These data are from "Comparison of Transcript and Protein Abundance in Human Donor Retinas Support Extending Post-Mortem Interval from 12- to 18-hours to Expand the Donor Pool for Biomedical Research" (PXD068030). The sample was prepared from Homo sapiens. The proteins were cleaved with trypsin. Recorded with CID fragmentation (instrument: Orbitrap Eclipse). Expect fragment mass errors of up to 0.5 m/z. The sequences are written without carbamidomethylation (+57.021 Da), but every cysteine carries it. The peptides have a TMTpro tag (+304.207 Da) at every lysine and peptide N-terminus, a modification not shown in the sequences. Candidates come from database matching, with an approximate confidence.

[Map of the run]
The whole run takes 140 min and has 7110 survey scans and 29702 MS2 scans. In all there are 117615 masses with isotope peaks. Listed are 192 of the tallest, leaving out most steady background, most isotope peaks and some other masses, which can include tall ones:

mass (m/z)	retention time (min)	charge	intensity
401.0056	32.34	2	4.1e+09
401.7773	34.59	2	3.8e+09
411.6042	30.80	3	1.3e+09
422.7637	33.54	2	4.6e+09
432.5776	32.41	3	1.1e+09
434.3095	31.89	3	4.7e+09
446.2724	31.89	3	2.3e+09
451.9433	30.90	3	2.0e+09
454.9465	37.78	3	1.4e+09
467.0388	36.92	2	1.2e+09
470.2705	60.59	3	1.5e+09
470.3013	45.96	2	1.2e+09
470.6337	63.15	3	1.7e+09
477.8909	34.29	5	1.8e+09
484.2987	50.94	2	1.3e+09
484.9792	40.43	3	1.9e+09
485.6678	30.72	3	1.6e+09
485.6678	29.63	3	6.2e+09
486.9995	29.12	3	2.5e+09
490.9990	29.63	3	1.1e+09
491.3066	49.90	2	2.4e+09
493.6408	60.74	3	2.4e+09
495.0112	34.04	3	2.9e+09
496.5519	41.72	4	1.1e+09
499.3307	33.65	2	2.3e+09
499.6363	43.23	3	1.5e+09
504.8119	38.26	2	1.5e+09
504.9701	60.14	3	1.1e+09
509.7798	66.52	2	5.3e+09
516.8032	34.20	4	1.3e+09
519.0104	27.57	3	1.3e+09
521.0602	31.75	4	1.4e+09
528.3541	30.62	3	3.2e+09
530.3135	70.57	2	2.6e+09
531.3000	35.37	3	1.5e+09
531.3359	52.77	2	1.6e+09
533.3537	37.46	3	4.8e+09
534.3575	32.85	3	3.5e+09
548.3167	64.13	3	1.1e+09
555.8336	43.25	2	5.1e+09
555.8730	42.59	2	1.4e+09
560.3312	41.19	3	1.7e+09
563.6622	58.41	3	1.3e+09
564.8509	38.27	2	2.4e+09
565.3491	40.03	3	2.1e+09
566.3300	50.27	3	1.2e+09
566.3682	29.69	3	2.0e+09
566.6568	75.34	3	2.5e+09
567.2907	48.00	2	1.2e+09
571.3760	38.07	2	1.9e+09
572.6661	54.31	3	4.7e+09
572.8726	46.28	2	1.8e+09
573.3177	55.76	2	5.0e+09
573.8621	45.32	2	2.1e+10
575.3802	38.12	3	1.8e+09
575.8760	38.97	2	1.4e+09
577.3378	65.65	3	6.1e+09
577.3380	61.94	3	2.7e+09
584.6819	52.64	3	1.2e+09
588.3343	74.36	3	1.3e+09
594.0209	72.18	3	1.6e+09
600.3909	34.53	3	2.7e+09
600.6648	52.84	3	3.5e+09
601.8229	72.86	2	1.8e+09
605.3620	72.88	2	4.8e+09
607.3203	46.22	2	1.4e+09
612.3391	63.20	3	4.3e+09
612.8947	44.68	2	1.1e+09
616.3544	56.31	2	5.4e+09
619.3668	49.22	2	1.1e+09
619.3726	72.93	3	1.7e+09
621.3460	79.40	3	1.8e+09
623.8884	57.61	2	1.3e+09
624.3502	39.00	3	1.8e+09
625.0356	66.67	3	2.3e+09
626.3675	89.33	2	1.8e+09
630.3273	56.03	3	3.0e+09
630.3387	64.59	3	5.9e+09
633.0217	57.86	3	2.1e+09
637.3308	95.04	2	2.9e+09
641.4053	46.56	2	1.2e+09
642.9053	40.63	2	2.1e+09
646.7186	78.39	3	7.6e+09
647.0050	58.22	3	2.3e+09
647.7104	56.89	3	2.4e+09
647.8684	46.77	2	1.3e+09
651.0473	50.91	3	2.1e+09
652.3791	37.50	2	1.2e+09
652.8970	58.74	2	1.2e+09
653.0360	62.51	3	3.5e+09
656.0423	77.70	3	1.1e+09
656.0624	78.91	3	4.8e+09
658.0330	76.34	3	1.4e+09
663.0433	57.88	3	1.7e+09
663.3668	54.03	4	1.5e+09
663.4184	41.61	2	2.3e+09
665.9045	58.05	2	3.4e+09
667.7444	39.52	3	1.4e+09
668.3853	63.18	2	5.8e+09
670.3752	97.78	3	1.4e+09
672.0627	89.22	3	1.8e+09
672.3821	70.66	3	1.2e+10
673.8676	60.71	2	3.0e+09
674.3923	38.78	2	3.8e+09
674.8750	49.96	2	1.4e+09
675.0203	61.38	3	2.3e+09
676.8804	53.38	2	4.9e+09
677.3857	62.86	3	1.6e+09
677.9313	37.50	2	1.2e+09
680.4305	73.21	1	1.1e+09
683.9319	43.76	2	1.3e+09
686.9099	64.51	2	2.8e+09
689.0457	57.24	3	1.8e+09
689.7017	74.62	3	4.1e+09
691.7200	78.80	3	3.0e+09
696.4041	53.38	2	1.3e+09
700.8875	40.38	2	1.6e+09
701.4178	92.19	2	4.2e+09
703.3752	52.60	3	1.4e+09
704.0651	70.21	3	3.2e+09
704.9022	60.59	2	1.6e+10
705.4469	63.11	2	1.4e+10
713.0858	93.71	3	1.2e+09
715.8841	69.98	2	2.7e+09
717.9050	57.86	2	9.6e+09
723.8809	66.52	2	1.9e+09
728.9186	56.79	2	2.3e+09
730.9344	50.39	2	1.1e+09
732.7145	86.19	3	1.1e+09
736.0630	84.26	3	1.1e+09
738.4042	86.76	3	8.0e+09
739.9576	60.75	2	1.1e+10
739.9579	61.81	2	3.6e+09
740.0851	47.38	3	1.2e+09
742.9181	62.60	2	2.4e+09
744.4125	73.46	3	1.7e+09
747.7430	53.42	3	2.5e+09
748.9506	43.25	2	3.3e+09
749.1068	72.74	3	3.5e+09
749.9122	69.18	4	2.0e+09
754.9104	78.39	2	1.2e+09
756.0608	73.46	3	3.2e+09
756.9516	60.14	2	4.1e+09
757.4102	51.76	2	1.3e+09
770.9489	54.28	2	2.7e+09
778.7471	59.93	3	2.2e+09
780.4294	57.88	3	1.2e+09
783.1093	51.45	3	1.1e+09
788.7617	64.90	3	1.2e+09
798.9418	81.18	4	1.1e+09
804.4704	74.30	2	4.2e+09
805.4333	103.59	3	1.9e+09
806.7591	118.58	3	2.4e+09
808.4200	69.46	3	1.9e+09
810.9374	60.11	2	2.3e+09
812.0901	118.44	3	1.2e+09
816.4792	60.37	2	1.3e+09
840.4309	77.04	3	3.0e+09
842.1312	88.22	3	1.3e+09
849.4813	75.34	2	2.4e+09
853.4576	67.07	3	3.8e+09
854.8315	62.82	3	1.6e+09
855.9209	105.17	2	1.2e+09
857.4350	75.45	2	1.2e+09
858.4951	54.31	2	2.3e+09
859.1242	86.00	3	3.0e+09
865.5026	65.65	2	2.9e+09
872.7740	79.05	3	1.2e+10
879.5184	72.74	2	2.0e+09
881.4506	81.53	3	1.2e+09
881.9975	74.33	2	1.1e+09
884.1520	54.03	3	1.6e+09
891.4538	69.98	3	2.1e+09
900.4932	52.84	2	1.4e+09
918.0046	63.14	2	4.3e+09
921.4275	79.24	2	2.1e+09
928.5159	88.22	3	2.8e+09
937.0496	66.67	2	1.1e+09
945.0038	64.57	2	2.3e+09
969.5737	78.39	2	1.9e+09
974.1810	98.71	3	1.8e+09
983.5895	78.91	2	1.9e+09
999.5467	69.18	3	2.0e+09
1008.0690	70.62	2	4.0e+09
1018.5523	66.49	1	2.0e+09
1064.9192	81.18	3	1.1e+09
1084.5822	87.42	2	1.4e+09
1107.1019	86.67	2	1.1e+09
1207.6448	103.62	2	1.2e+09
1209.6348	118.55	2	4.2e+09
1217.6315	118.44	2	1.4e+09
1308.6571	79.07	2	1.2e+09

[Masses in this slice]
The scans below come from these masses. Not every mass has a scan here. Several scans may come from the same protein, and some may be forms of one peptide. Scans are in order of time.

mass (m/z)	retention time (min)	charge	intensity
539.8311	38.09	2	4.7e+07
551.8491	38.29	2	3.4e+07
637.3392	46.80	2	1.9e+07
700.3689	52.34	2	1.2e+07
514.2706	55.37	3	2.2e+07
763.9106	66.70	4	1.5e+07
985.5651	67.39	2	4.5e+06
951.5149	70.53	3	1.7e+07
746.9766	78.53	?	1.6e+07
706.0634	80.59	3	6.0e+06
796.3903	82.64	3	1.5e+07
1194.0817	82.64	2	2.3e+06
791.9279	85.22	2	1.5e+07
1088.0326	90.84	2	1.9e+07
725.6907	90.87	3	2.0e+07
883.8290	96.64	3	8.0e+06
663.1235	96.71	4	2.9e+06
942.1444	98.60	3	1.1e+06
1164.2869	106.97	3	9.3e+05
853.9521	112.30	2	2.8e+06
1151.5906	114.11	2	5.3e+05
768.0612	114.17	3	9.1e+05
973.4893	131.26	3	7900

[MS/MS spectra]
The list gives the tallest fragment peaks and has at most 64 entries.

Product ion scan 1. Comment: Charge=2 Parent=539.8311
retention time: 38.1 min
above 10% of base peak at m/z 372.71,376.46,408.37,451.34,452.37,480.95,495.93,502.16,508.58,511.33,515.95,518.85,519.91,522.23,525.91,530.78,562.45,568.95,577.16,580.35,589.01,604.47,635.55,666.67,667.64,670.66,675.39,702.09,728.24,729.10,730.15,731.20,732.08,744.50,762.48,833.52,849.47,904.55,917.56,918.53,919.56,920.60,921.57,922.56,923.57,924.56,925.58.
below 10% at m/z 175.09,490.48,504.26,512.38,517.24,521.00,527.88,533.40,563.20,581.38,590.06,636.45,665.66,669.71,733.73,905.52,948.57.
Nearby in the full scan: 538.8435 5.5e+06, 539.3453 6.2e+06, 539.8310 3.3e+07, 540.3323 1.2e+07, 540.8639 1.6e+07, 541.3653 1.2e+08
Peak annotations:
- y1, 175.09
- y5, 517.24
- y6, 604.47
- b3, 562.45
- b4, 675.39
- b5, 762.48
- b6, 833.52
- b7, 904.55
- b5-H2O, 744.50
- precursor-H2O 2+, 530.78
- b7 isotope, 905.52
First choice: GLSLSAAR - 80%
From: Solute carrier family 12 member 5 (SLC12A5, Q9H2X9) (or a close relative), if the peptide is right

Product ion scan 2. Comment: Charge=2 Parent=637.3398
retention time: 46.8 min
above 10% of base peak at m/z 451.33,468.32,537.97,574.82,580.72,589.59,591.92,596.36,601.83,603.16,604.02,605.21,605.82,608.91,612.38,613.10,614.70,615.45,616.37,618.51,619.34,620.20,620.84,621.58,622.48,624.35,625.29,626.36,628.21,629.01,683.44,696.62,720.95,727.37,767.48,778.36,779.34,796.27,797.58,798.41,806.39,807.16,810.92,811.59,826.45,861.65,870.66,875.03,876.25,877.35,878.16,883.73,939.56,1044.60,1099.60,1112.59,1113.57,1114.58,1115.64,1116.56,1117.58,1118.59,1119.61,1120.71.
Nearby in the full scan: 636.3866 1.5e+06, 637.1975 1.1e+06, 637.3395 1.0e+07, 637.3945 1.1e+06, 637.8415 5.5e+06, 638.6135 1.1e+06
Peak annotations:
- y6, 806.39
- b1, 468.32
- b2, 596.36
- b3, 727.37
- b4, 826.45
- b5, 939.56
- b6, 1099.60
- precursor-H2O 2+, 628.21
First choice: YQMVICR - 90%
From: EPM2A-interacting protein 1 (EPM2AIP1, Q7L775)

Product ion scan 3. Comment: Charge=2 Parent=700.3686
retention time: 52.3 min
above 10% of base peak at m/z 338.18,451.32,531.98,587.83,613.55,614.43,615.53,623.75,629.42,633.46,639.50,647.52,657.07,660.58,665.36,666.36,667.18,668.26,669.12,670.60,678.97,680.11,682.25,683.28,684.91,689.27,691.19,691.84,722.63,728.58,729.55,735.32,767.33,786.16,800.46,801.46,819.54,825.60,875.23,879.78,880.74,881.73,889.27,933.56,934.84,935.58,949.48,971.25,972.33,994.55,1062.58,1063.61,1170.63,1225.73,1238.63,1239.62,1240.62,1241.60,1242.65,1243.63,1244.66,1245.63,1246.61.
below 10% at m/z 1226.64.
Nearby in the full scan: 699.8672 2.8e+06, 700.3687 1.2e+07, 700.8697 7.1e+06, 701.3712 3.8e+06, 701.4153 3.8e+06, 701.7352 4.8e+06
Peak annotations:
- y2, 338.18
- y5, 767.33
- y6, 880.74
- y7, 994.55
- b3, 633.46
- b4, 819.54
- b5, 933.56
- b6, 1062.58
- b7, 1225.73
- precursor-H2O 2+, 691.84
- b6 isotope, 1063.61
- b7 isotope, 1226.64
First choice: TNLWNEYR - 99%
From: EPM2A-interacting protein 1 (EPM2AIP1, Q7L775)

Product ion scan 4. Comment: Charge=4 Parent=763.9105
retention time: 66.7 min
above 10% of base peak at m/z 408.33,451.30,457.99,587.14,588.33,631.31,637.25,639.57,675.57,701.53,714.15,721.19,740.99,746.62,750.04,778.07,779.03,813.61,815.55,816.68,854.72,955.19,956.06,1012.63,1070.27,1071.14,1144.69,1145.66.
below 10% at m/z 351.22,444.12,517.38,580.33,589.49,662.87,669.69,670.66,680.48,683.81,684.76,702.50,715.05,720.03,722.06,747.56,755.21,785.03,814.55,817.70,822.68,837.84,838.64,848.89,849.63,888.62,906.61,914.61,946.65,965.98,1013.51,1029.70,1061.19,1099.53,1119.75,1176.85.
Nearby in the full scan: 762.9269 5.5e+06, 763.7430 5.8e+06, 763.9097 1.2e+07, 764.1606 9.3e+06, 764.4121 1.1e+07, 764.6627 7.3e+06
Peak annotations:
- y8 2+, 639.57
- y9 2+, 721.19
- y10 2+, 778.07
- y11 2+, 813.61
- y12 2+, 848.89
- y13 2+, 906.61
- y14 2+, 955.19
- y14 3+, 637.25
- y15 2+, 1012.63
- y15 3+, 675.57
- y16 2+, 1070.27
- y17 2+, 1119.75
- y18 2+, 1176.85
- y18 3+, 785.03
- b2, 517.38
- b3, 588.33
- b4, 701.53
- b5, 815.55
- b6, 914.61
- b6 2+, 457.99
- b7, 1029.70
- b8, 1144.69
- b12 2+, 750.04
- b14 2+, 888.62
- b12-H2O 2+ or y17-H2O 3+, 740.99
- b4 isotope, 702.50
- b8 isotope, 1145.66
First choice: VIAINVDDPDAANYNDINDVKR - 99%
From: Inorganic pyrophosphatase (PPA1, Q15181)

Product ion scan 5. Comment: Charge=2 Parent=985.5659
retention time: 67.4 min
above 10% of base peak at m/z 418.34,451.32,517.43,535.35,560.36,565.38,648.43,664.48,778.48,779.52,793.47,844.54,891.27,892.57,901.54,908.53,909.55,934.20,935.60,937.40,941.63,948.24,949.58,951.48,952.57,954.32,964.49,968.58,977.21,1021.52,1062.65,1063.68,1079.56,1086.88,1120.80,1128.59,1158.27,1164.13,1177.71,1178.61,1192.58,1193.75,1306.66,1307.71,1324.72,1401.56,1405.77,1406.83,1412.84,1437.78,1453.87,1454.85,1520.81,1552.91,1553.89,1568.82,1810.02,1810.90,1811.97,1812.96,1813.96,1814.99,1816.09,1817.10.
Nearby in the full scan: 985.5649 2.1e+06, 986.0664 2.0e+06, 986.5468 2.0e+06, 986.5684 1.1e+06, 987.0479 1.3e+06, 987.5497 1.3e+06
Peak annotations:
- y1, 451.32
- y2, 565.38
- y4, 778.48
- y7, 1062.65
- y8, 1177.71
- y10, 1453.87
- y11, 1552.91
- b1, 418.34
- b2, 517.43
- b4, 793.47
- b5, 908.53
- b7, 1079.56
- b8, 1192.58
- b10, 1405.77
- y3 or b3, 664.48
- y9 or b9, 1306.66
- y4 isotope, 779.52
- b5 isotope, 909.55
- y7 isotope, 1063.68
- y8 isotope, 1178.61
- b8 isotope, 1193.75
- b10 isotope, 1406.83
- y10 isotope, 1454.85
First choice: IVFEDGNINVNK - 99%
From: Dihydropyrimidinase-related protein 1 (CRMP1, Q14194)

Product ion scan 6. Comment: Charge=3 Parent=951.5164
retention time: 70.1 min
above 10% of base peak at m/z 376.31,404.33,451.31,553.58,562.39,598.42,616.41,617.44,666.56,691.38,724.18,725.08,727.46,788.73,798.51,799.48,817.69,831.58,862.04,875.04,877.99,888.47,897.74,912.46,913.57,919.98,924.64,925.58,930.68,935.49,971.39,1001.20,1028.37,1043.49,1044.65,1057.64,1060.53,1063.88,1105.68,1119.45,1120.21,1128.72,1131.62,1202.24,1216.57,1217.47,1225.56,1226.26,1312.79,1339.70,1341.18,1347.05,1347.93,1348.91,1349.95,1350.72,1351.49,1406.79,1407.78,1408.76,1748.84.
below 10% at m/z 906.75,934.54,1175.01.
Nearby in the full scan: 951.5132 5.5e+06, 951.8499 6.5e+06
Peak annotations:
- y1, 451.31
- y2, 598.42
- y3, 727.46
- y4, 798.51
- y5, 912.46
- y9, 1406.79
- y14 2+, 1119.45
- y16 2+, 1225.56
- b1, 404.33
- b3, 616.41
- b5, 1105.68
- b5 2+, 553.58
- b7 2+, 666.56
- b8 2+, 724.18
- b9 2+, 788.73
- b10 2+, 862.04
- b11 2+, 897.74
- b12 2+, 971.39
- b13 2+, 1028.37
- b14 2+, 1063.88
- b11-H2O 2+, 888.47
- a1, 376.31
- b3 isotope, 617.44
First choice: VPDGKPEN[+0.9840]EFAFNAEFK - 85%; alternatively VPDGKPENEFAFN[+0.9840]AEFK - 10%
From: Inorganic pyrophosphatase (PPA1, Q15181)

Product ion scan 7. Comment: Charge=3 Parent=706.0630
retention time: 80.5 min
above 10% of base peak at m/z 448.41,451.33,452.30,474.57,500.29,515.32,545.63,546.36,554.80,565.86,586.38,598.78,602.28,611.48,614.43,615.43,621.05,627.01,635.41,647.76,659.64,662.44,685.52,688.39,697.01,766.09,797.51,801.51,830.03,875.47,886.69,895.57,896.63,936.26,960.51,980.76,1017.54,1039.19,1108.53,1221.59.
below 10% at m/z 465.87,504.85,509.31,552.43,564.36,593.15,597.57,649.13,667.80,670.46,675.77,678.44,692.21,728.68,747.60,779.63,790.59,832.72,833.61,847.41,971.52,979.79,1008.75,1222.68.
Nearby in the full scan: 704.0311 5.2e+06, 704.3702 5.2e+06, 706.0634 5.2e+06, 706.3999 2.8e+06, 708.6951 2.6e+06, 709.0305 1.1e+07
Peak annotations:
- y5, 515.32
- y6, 586.38
- y7, 685.52
- y9, 895.57
- y9 2+, 448.41
- y10, 1008.75
- y10 2+, 504.85
- y12 2+, 635.41
- b5, 847.41
- b7, 1108.53
- b8, 1221.59
- b8 2+, 611.48
- b11 2+, 766.09
- b12 2+, 801.51
- b13 2+, 830.03
- b14 2+, 886.69
- b15 2+, 936.26
- b16 2+, 971.52
- b8-H2O 2+, 602.28
- y9 isotope, 896.63
- b8 isotope, 1222.68
First choice: LGENETCIPIVAGIVAR - 90%
From: Mitochondrial glutathione transporter SLC25A40 (SLC25A40, Q8TBP6)

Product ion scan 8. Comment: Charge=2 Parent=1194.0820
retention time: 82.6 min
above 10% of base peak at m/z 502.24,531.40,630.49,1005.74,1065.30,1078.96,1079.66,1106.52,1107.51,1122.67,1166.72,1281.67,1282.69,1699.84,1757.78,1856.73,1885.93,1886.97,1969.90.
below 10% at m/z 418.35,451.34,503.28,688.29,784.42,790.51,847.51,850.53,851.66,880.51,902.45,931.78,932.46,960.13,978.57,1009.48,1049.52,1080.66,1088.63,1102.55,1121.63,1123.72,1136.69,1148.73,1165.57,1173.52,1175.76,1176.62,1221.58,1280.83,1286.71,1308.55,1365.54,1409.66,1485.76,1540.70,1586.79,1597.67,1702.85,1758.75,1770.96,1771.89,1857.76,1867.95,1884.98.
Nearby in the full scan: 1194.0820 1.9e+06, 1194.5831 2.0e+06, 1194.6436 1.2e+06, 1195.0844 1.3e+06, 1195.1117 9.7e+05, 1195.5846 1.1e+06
Peak annotations:
- y4, 502.24
- y6, 688.29
- y8, 902.45
- y9, 1049.52
- y10, 1106.52
- y11, 1221.58
- y12, 1308.55
- y13, 1409.66
- y14, 1540.70
- y15, 1597.67
- y16, 1757.78
- y17, 1856.73
- y18, 1969.90
- b1, 418.35
- b2, 531.40
- b3, 630.49
- b4, 790.51
- b5, 847.51
- b6, 978.57
- b7, 1079.66
- b8, 1166.72
- b9, 1281.67
- b11, 1485.76
- b12, 1586.79
- b13, 1699.84
- b14, 1770.96
- b15, 1885.93
- y7-NH3, 784.42
- y10-H2O, 1088.63
- b8-H2O, 1148.73
- b15-H2O, 1867.95
- y4 isotope, 503.28
- b7 isotope, 1080.66
- y10 isotope, 1107.51
- b9 isotope, 1282.69
- y16 isotope, 1758.75
- b14 isotope, 1771.89
- y17 isotope, 1857.76
- b15 isotope, 1886.97
First choice: LIVCGMTSN[+0.9840]GFTIADPDDR - 98%
From: RNA-binding protein RO60 (RO60, P10155)

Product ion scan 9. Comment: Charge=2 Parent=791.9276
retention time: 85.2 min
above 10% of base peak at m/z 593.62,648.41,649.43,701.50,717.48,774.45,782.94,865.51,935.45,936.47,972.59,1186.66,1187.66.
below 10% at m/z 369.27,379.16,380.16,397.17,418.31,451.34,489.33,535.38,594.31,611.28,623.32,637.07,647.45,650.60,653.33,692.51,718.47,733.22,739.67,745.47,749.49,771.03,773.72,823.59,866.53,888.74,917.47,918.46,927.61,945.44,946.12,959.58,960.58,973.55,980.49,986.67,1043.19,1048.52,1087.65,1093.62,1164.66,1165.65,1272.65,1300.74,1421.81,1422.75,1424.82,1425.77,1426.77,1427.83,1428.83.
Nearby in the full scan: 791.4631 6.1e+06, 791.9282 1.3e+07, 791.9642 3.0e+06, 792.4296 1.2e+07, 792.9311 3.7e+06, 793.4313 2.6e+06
Peak annotations:
- y3, 397.17
- y5, 611.28
- y9, 935.45
- y10, 1048.52
- b2, 535.38
- b3, 648.41
- b4, 745.47
- b7, 972.59
- b8, 1087.65
- b9, 1186.66
- b10, 1300.74
- y3-H2O, 379.16
- y5-NH3, 594.31
- y9-H2O, 917.47
- a4, 717.48
- a5, 774.45
- precursor-H2O 2+, 782.94
- b3 isotope, 649.43
- y9 isotope, 936.47
- b7 isotope, 973.55
- b9 isotope, 1187.66
First choice: MVIPGGIDVNTY - 99%
From: Dihydropyrimidinase-related protein 1 (CRMP1, Q14194)

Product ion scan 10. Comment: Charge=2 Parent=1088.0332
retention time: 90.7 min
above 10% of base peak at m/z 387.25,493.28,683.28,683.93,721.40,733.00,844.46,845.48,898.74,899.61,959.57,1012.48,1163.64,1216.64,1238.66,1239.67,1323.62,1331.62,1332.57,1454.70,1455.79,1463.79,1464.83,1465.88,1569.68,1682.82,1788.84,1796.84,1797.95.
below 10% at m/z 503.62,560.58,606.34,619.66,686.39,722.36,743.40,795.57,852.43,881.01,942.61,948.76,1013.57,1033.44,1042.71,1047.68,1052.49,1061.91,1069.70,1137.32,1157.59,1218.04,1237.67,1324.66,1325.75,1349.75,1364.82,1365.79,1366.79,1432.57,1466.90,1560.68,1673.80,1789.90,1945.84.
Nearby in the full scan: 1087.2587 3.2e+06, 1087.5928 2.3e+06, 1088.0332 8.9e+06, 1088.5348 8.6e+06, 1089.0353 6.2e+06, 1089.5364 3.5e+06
Peak annotations:
- y3, 387.25
- y6, 686.39
- y7, 743.40
- y8, 844.46
- y9, 959.57
- y11, 1163.64
- y12, 1323.62
- y13, 1454.70
- y14, 1569.68
- y15, 1682.82
- b2, 493.28
- b3, 606.34
- b4, 721.40
- b5, 852.43
- b6, 1012.48
- b7, 1069.70
- b8, 1216.64
- b9, 1331.62
- b10, 1432.57
- b12, 1560.68
- b13, 1673.80
- b14, 1788.84
- y9-NH3, 942.61
- y16-NH3, 1796.84
- b7-NH3, 1052.49
- b4 isotope, 722.36
- y8 isotope, 845.48
- b6 isotope, 1013.57
- y12 isotope, 1324.66
- b9 isotope, 1332.57
- y13 isotope, 1455.79
- b14 isotope, 1789.90
- y16-NH3 isotope, 1797.95
First choice: GMLDMCGFDTGALDVIR - 99%
From: RNA-binding protein RO60 (RO60, P10155)

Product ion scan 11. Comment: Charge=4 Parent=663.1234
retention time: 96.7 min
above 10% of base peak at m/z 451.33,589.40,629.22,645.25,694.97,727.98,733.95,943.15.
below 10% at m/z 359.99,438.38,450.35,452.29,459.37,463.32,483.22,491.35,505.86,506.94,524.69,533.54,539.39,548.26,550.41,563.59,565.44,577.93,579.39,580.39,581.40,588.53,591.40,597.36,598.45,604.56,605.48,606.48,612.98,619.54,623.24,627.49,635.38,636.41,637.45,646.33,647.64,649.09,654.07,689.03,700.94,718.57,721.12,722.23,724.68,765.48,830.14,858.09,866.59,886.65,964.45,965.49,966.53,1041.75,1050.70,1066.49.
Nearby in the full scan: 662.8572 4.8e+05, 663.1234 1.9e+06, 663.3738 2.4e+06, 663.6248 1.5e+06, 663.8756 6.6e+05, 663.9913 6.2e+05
Peak annotations:
- y1, 451.33
- y2, 550.41
- y3, 637.45
- b3, 589.40
- b9 2+, 645.25
- b14 2+, 943.15
- y1 isotope, 452.29
First choice: GQVEQANQELQELIQSVK - 90%
From: Laminin subunit beta-2 (LAMB2, P55268)

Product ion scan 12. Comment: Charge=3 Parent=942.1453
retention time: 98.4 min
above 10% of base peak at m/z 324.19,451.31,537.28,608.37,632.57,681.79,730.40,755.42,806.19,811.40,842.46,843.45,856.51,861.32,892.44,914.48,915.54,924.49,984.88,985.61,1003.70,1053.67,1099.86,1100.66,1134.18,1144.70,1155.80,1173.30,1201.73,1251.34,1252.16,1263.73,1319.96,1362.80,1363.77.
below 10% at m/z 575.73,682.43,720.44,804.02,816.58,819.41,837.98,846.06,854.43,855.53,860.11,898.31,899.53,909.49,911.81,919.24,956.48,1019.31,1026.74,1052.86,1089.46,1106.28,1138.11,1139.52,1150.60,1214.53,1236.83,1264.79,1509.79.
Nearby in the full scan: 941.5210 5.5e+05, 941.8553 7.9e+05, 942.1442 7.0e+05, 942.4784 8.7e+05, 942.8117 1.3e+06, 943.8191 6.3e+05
Peak annotations:
- y3, 324.19
- y6, 537.28
- y7, 608.37
- y8, 755.42
- y9, 856.51
- y12, 1214.53
- y16 2+, 837.98
- b7, 1003.70
- b8, 1150.60
- b9, 1263.73
- b9 2+, 632.57
- b10, 1362.80
- b11, 1509.79
- b12 2+, 806.19
- b19 2+, 1173.30
- b21 2+, 1251.34
- b22 2+, 1319.96
- b13-H2O 2+, 854.43
- b16-H2O 2+, 1026.74
- y17 2+ or b14-H2O 2+, 911.81
- y10 or b7-H2O, 985.61
- b9 isotope, 1264.79
- b10 isotope, 1363.77
First choice: TNTPADVFIVFTDNETFAGGVHPA - 99%
From: RNA-binding protein RO60 (RO60, P10155)

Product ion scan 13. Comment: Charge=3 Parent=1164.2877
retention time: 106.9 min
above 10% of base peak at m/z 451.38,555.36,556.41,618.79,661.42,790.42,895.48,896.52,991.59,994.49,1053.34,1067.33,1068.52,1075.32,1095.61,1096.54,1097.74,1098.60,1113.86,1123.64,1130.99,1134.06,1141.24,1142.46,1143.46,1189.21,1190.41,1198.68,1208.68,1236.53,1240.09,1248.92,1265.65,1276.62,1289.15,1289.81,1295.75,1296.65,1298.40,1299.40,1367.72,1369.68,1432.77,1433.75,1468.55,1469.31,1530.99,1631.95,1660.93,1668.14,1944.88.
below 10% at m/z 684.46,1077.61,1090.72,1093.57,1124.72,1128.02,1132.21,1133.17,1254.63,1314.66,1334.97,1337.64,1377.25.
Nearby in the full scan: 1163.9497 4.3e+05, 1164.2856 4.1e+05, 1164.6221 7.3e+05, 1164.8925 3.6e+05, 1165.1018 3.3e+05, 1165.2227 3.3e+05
Peak annotations:
- y5, 555.36
- y8, 895.48
- y9, 994.49
- y10, 1095.61
- y11, 1208.68
- y12, 1295.75
- y13, 1432.77
- y15, 1660.93
- b3, 661.42
- b4, 790.42
- b6, 1068.52
- b8, 1254.63
- b9, 1367.72
- b9 2+, 684.46
- b14, 1944.88
- b19 2+, 1248.92
- b20 2+, 1298.40
- b23 2+, 1468.55
- y10-H2O, 1077.61
- b8-H2O, 1236.53
- b18-H2O 2+, 1189.21
- b20-H2O 2+, 1289.15
- b19-H2O 2+ or b19-NH3 2+, 1240.09
- y5 isotope, 556.41
- y8 isotope, 896.52
- y12 isotope, 1296.65
- y13 isotope, 1433.75
First choice: LQDEYDSVLYSIVDLHSITVPQDPAVLR selected as M+1 - 99%
From: Tryptophan--tRNA ligase, mitochondrial (WARS2, Q9UGM6)

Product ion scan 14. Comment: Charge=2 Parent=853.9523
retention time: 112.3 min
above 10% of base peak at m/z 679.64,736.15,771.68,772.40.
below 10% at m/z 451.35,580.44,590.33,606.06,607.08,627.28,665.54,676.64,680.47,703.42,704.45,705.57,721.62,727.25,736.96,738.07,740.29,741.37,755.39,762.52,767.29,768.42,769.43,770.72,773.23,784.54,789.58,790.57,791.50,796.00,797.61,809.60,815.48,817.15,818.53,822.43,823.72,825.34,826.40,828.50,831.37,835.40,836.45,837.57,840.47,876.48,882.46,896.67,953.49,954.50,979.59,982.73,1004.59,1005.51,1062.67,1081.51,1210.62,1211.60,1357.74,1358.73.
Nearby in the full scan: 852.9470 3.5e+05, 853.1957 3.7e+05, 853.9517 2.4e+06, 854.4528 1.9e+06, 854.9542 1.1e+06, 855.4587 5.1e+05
Peak annotations:
- y8, 1004.59
- b4, 703.42
- b6, 953.49
- b5-H2O, 772.40
- a5, 762.52
- b4 isotope, 704.45
- b5-H2O isotope, 773.23
- b6 isotope, 954.50
- y8 isotope, 1005.51
First choice: DGLISYQEFLAF - 99%
From: Electrogenic aspartate/glutamate antiporter SLC25A12, mitochondrial (SLC25A12, O75746)

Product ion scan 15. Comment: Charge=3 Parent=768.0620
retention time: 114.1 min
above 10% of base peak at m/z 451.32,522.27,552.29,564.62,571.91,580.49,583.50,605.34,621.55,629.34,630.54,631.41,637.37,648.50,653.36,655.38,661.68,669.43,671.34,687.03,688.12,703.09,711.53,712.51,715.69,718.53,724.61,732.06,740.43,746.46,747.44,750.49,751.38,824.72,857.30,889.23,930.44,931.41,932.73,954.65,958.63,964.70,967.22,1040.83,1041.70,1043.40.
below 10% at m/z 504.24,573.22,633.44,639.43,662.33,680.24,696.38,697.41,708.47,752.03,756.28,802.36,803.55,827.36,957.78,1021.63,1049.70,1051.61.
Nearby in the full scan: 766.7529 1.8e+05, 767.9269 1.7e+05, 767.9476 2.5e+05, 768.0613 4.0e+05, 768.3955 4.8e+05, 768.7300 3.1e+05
Peak annotations:
- y5, 655.38
- y6, 802.36
- y8, 930.44
- y9, 1043.40
- b2, 504.24
- b3, 633.44
- b4, 746.46
- b9 2+, 630.54
- b10 2+, 687.03
- b11 2+, 715.69
- b12 2+, 750.49
- b13 2+, 824.72
- b14 2+, 889.23
- b15 2+, 932.73
- b17 2+, 1049.70
- b17-H2O 2+, 1040.83
- a3, 605.34
- y8 isotope, 931.41
First choice: AQELQQTGVLGAFESSFW - 90%
From: Laminin subunit beta-2 (LAMB2, P55268)

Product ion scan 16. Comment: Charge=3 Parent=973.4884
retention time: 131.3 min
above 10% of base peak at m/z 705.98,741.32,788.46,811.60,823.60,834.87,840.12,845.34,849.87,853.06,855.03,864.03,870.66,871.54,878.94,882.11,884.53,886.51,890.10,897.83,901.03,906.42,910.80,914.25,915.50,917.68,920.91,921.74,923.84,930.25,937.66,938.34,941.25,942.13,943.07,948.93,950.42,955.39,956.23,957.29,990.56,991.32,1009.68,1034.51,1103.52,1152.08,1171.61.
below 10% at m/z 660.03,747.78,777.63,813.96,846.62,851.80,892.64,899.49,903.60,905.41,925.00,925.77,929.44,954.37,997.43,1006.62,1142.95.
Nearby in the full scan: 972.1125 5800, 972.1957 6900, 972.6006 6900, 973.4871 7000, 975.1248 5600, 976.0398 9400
Peak annotations: no assignments
First choice: no confident match

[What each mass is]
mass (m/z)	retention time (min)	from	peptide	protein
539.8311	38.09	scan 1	GLSLSAAR (uncertain)	SLC12A5 (or a close relative), if the peptide is right
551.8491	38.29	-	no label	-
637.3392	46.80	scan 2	YQMVICR	EPM2AIP1
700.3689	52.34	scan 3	TNLWNEYR	EPM2AIP1
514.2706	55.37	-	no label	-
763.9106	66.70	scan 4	VIAINVDDPDAANYNDINDVKR	PPA1
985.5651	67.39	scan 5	IVFEDGNINVNK	CRMP1
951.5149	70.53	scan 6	VPDGKPEN[+0.9840]EFAFNAEFK (site uncertain)	PPA1
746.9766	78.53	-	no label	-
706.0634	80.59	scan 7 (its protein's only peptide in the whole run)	LGENETCIPIVAGIVAR	SLC25A40 (rests on one peptide)
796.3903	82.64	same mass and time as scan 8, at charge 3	LIVCGMTSN[+0.9840]GFTIADPDDR	RO60
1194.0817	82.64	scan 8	LIVCGMTSN[+0.9840]GFTIADPDDR	RO60
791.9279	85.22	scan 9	MVIPGGIDVNTY	CRMP1
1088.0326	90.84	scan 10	GMLDMCGFDTGALDVIR	RO60
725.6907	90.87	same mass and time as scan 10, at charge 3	GMLDMCGFDTGALDVIR	RO60
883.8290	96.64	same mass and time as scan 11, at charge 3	GQVEQANQELQELIQSVK	LAMB2
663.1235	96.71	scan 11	GQVEQANQELQELIQSVK	LAMB2
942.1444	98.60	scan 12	TNTPADVFIVFTDNETFAGGVHPA	RO60
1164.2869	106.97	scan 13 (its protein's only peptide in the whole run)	LQDEYDSVLYSIVDLHSITVPQDPAVLR selected as M+1	WARS2 (rests on one peptide)
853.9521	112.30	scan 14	DGLISYQEFLAF	SLC25A12
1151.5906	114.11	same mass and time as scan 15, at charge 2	AQELQQTGVLGAFESSFW	LAMB2
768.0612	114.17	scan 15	AQELQQTGVLGAFESSFW	LAMB2
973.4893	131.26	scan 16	no label	-

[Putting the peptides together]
- Scans 2 and 3: 2 peptides of EPM2A-interacting protein 1 (EPM2AIP1, Q7L775). These scans cover residues 460-466 and 514-521 of its 607 residues.
- Scans 4 and 6: 2 peptides of Inorganic pyrophosphatase (PPA1, Q15181). These scans cover residues 156-177 and 195-211 of its 289 residues.
- Scans 5 and 9: 2 peptides of Dihydropyrimidinase-related protein 1 (CRMP1, Q14194). These scans cover residues 64-75 and 452-463 of its 572 residues.
- Scans 8, 10 and 12: 3 peptides of RNA-binding protein RO60 (RO60, P10155). These scans cover residues 457-480 and 496-531 of its 538 residues.
- Scans 11 and 15: 2 peptides of Laminin subunit beta-2 (LAMB2, P55268). These scans cover residues 1215-1232 and 1503-1520 of its 1798 residues.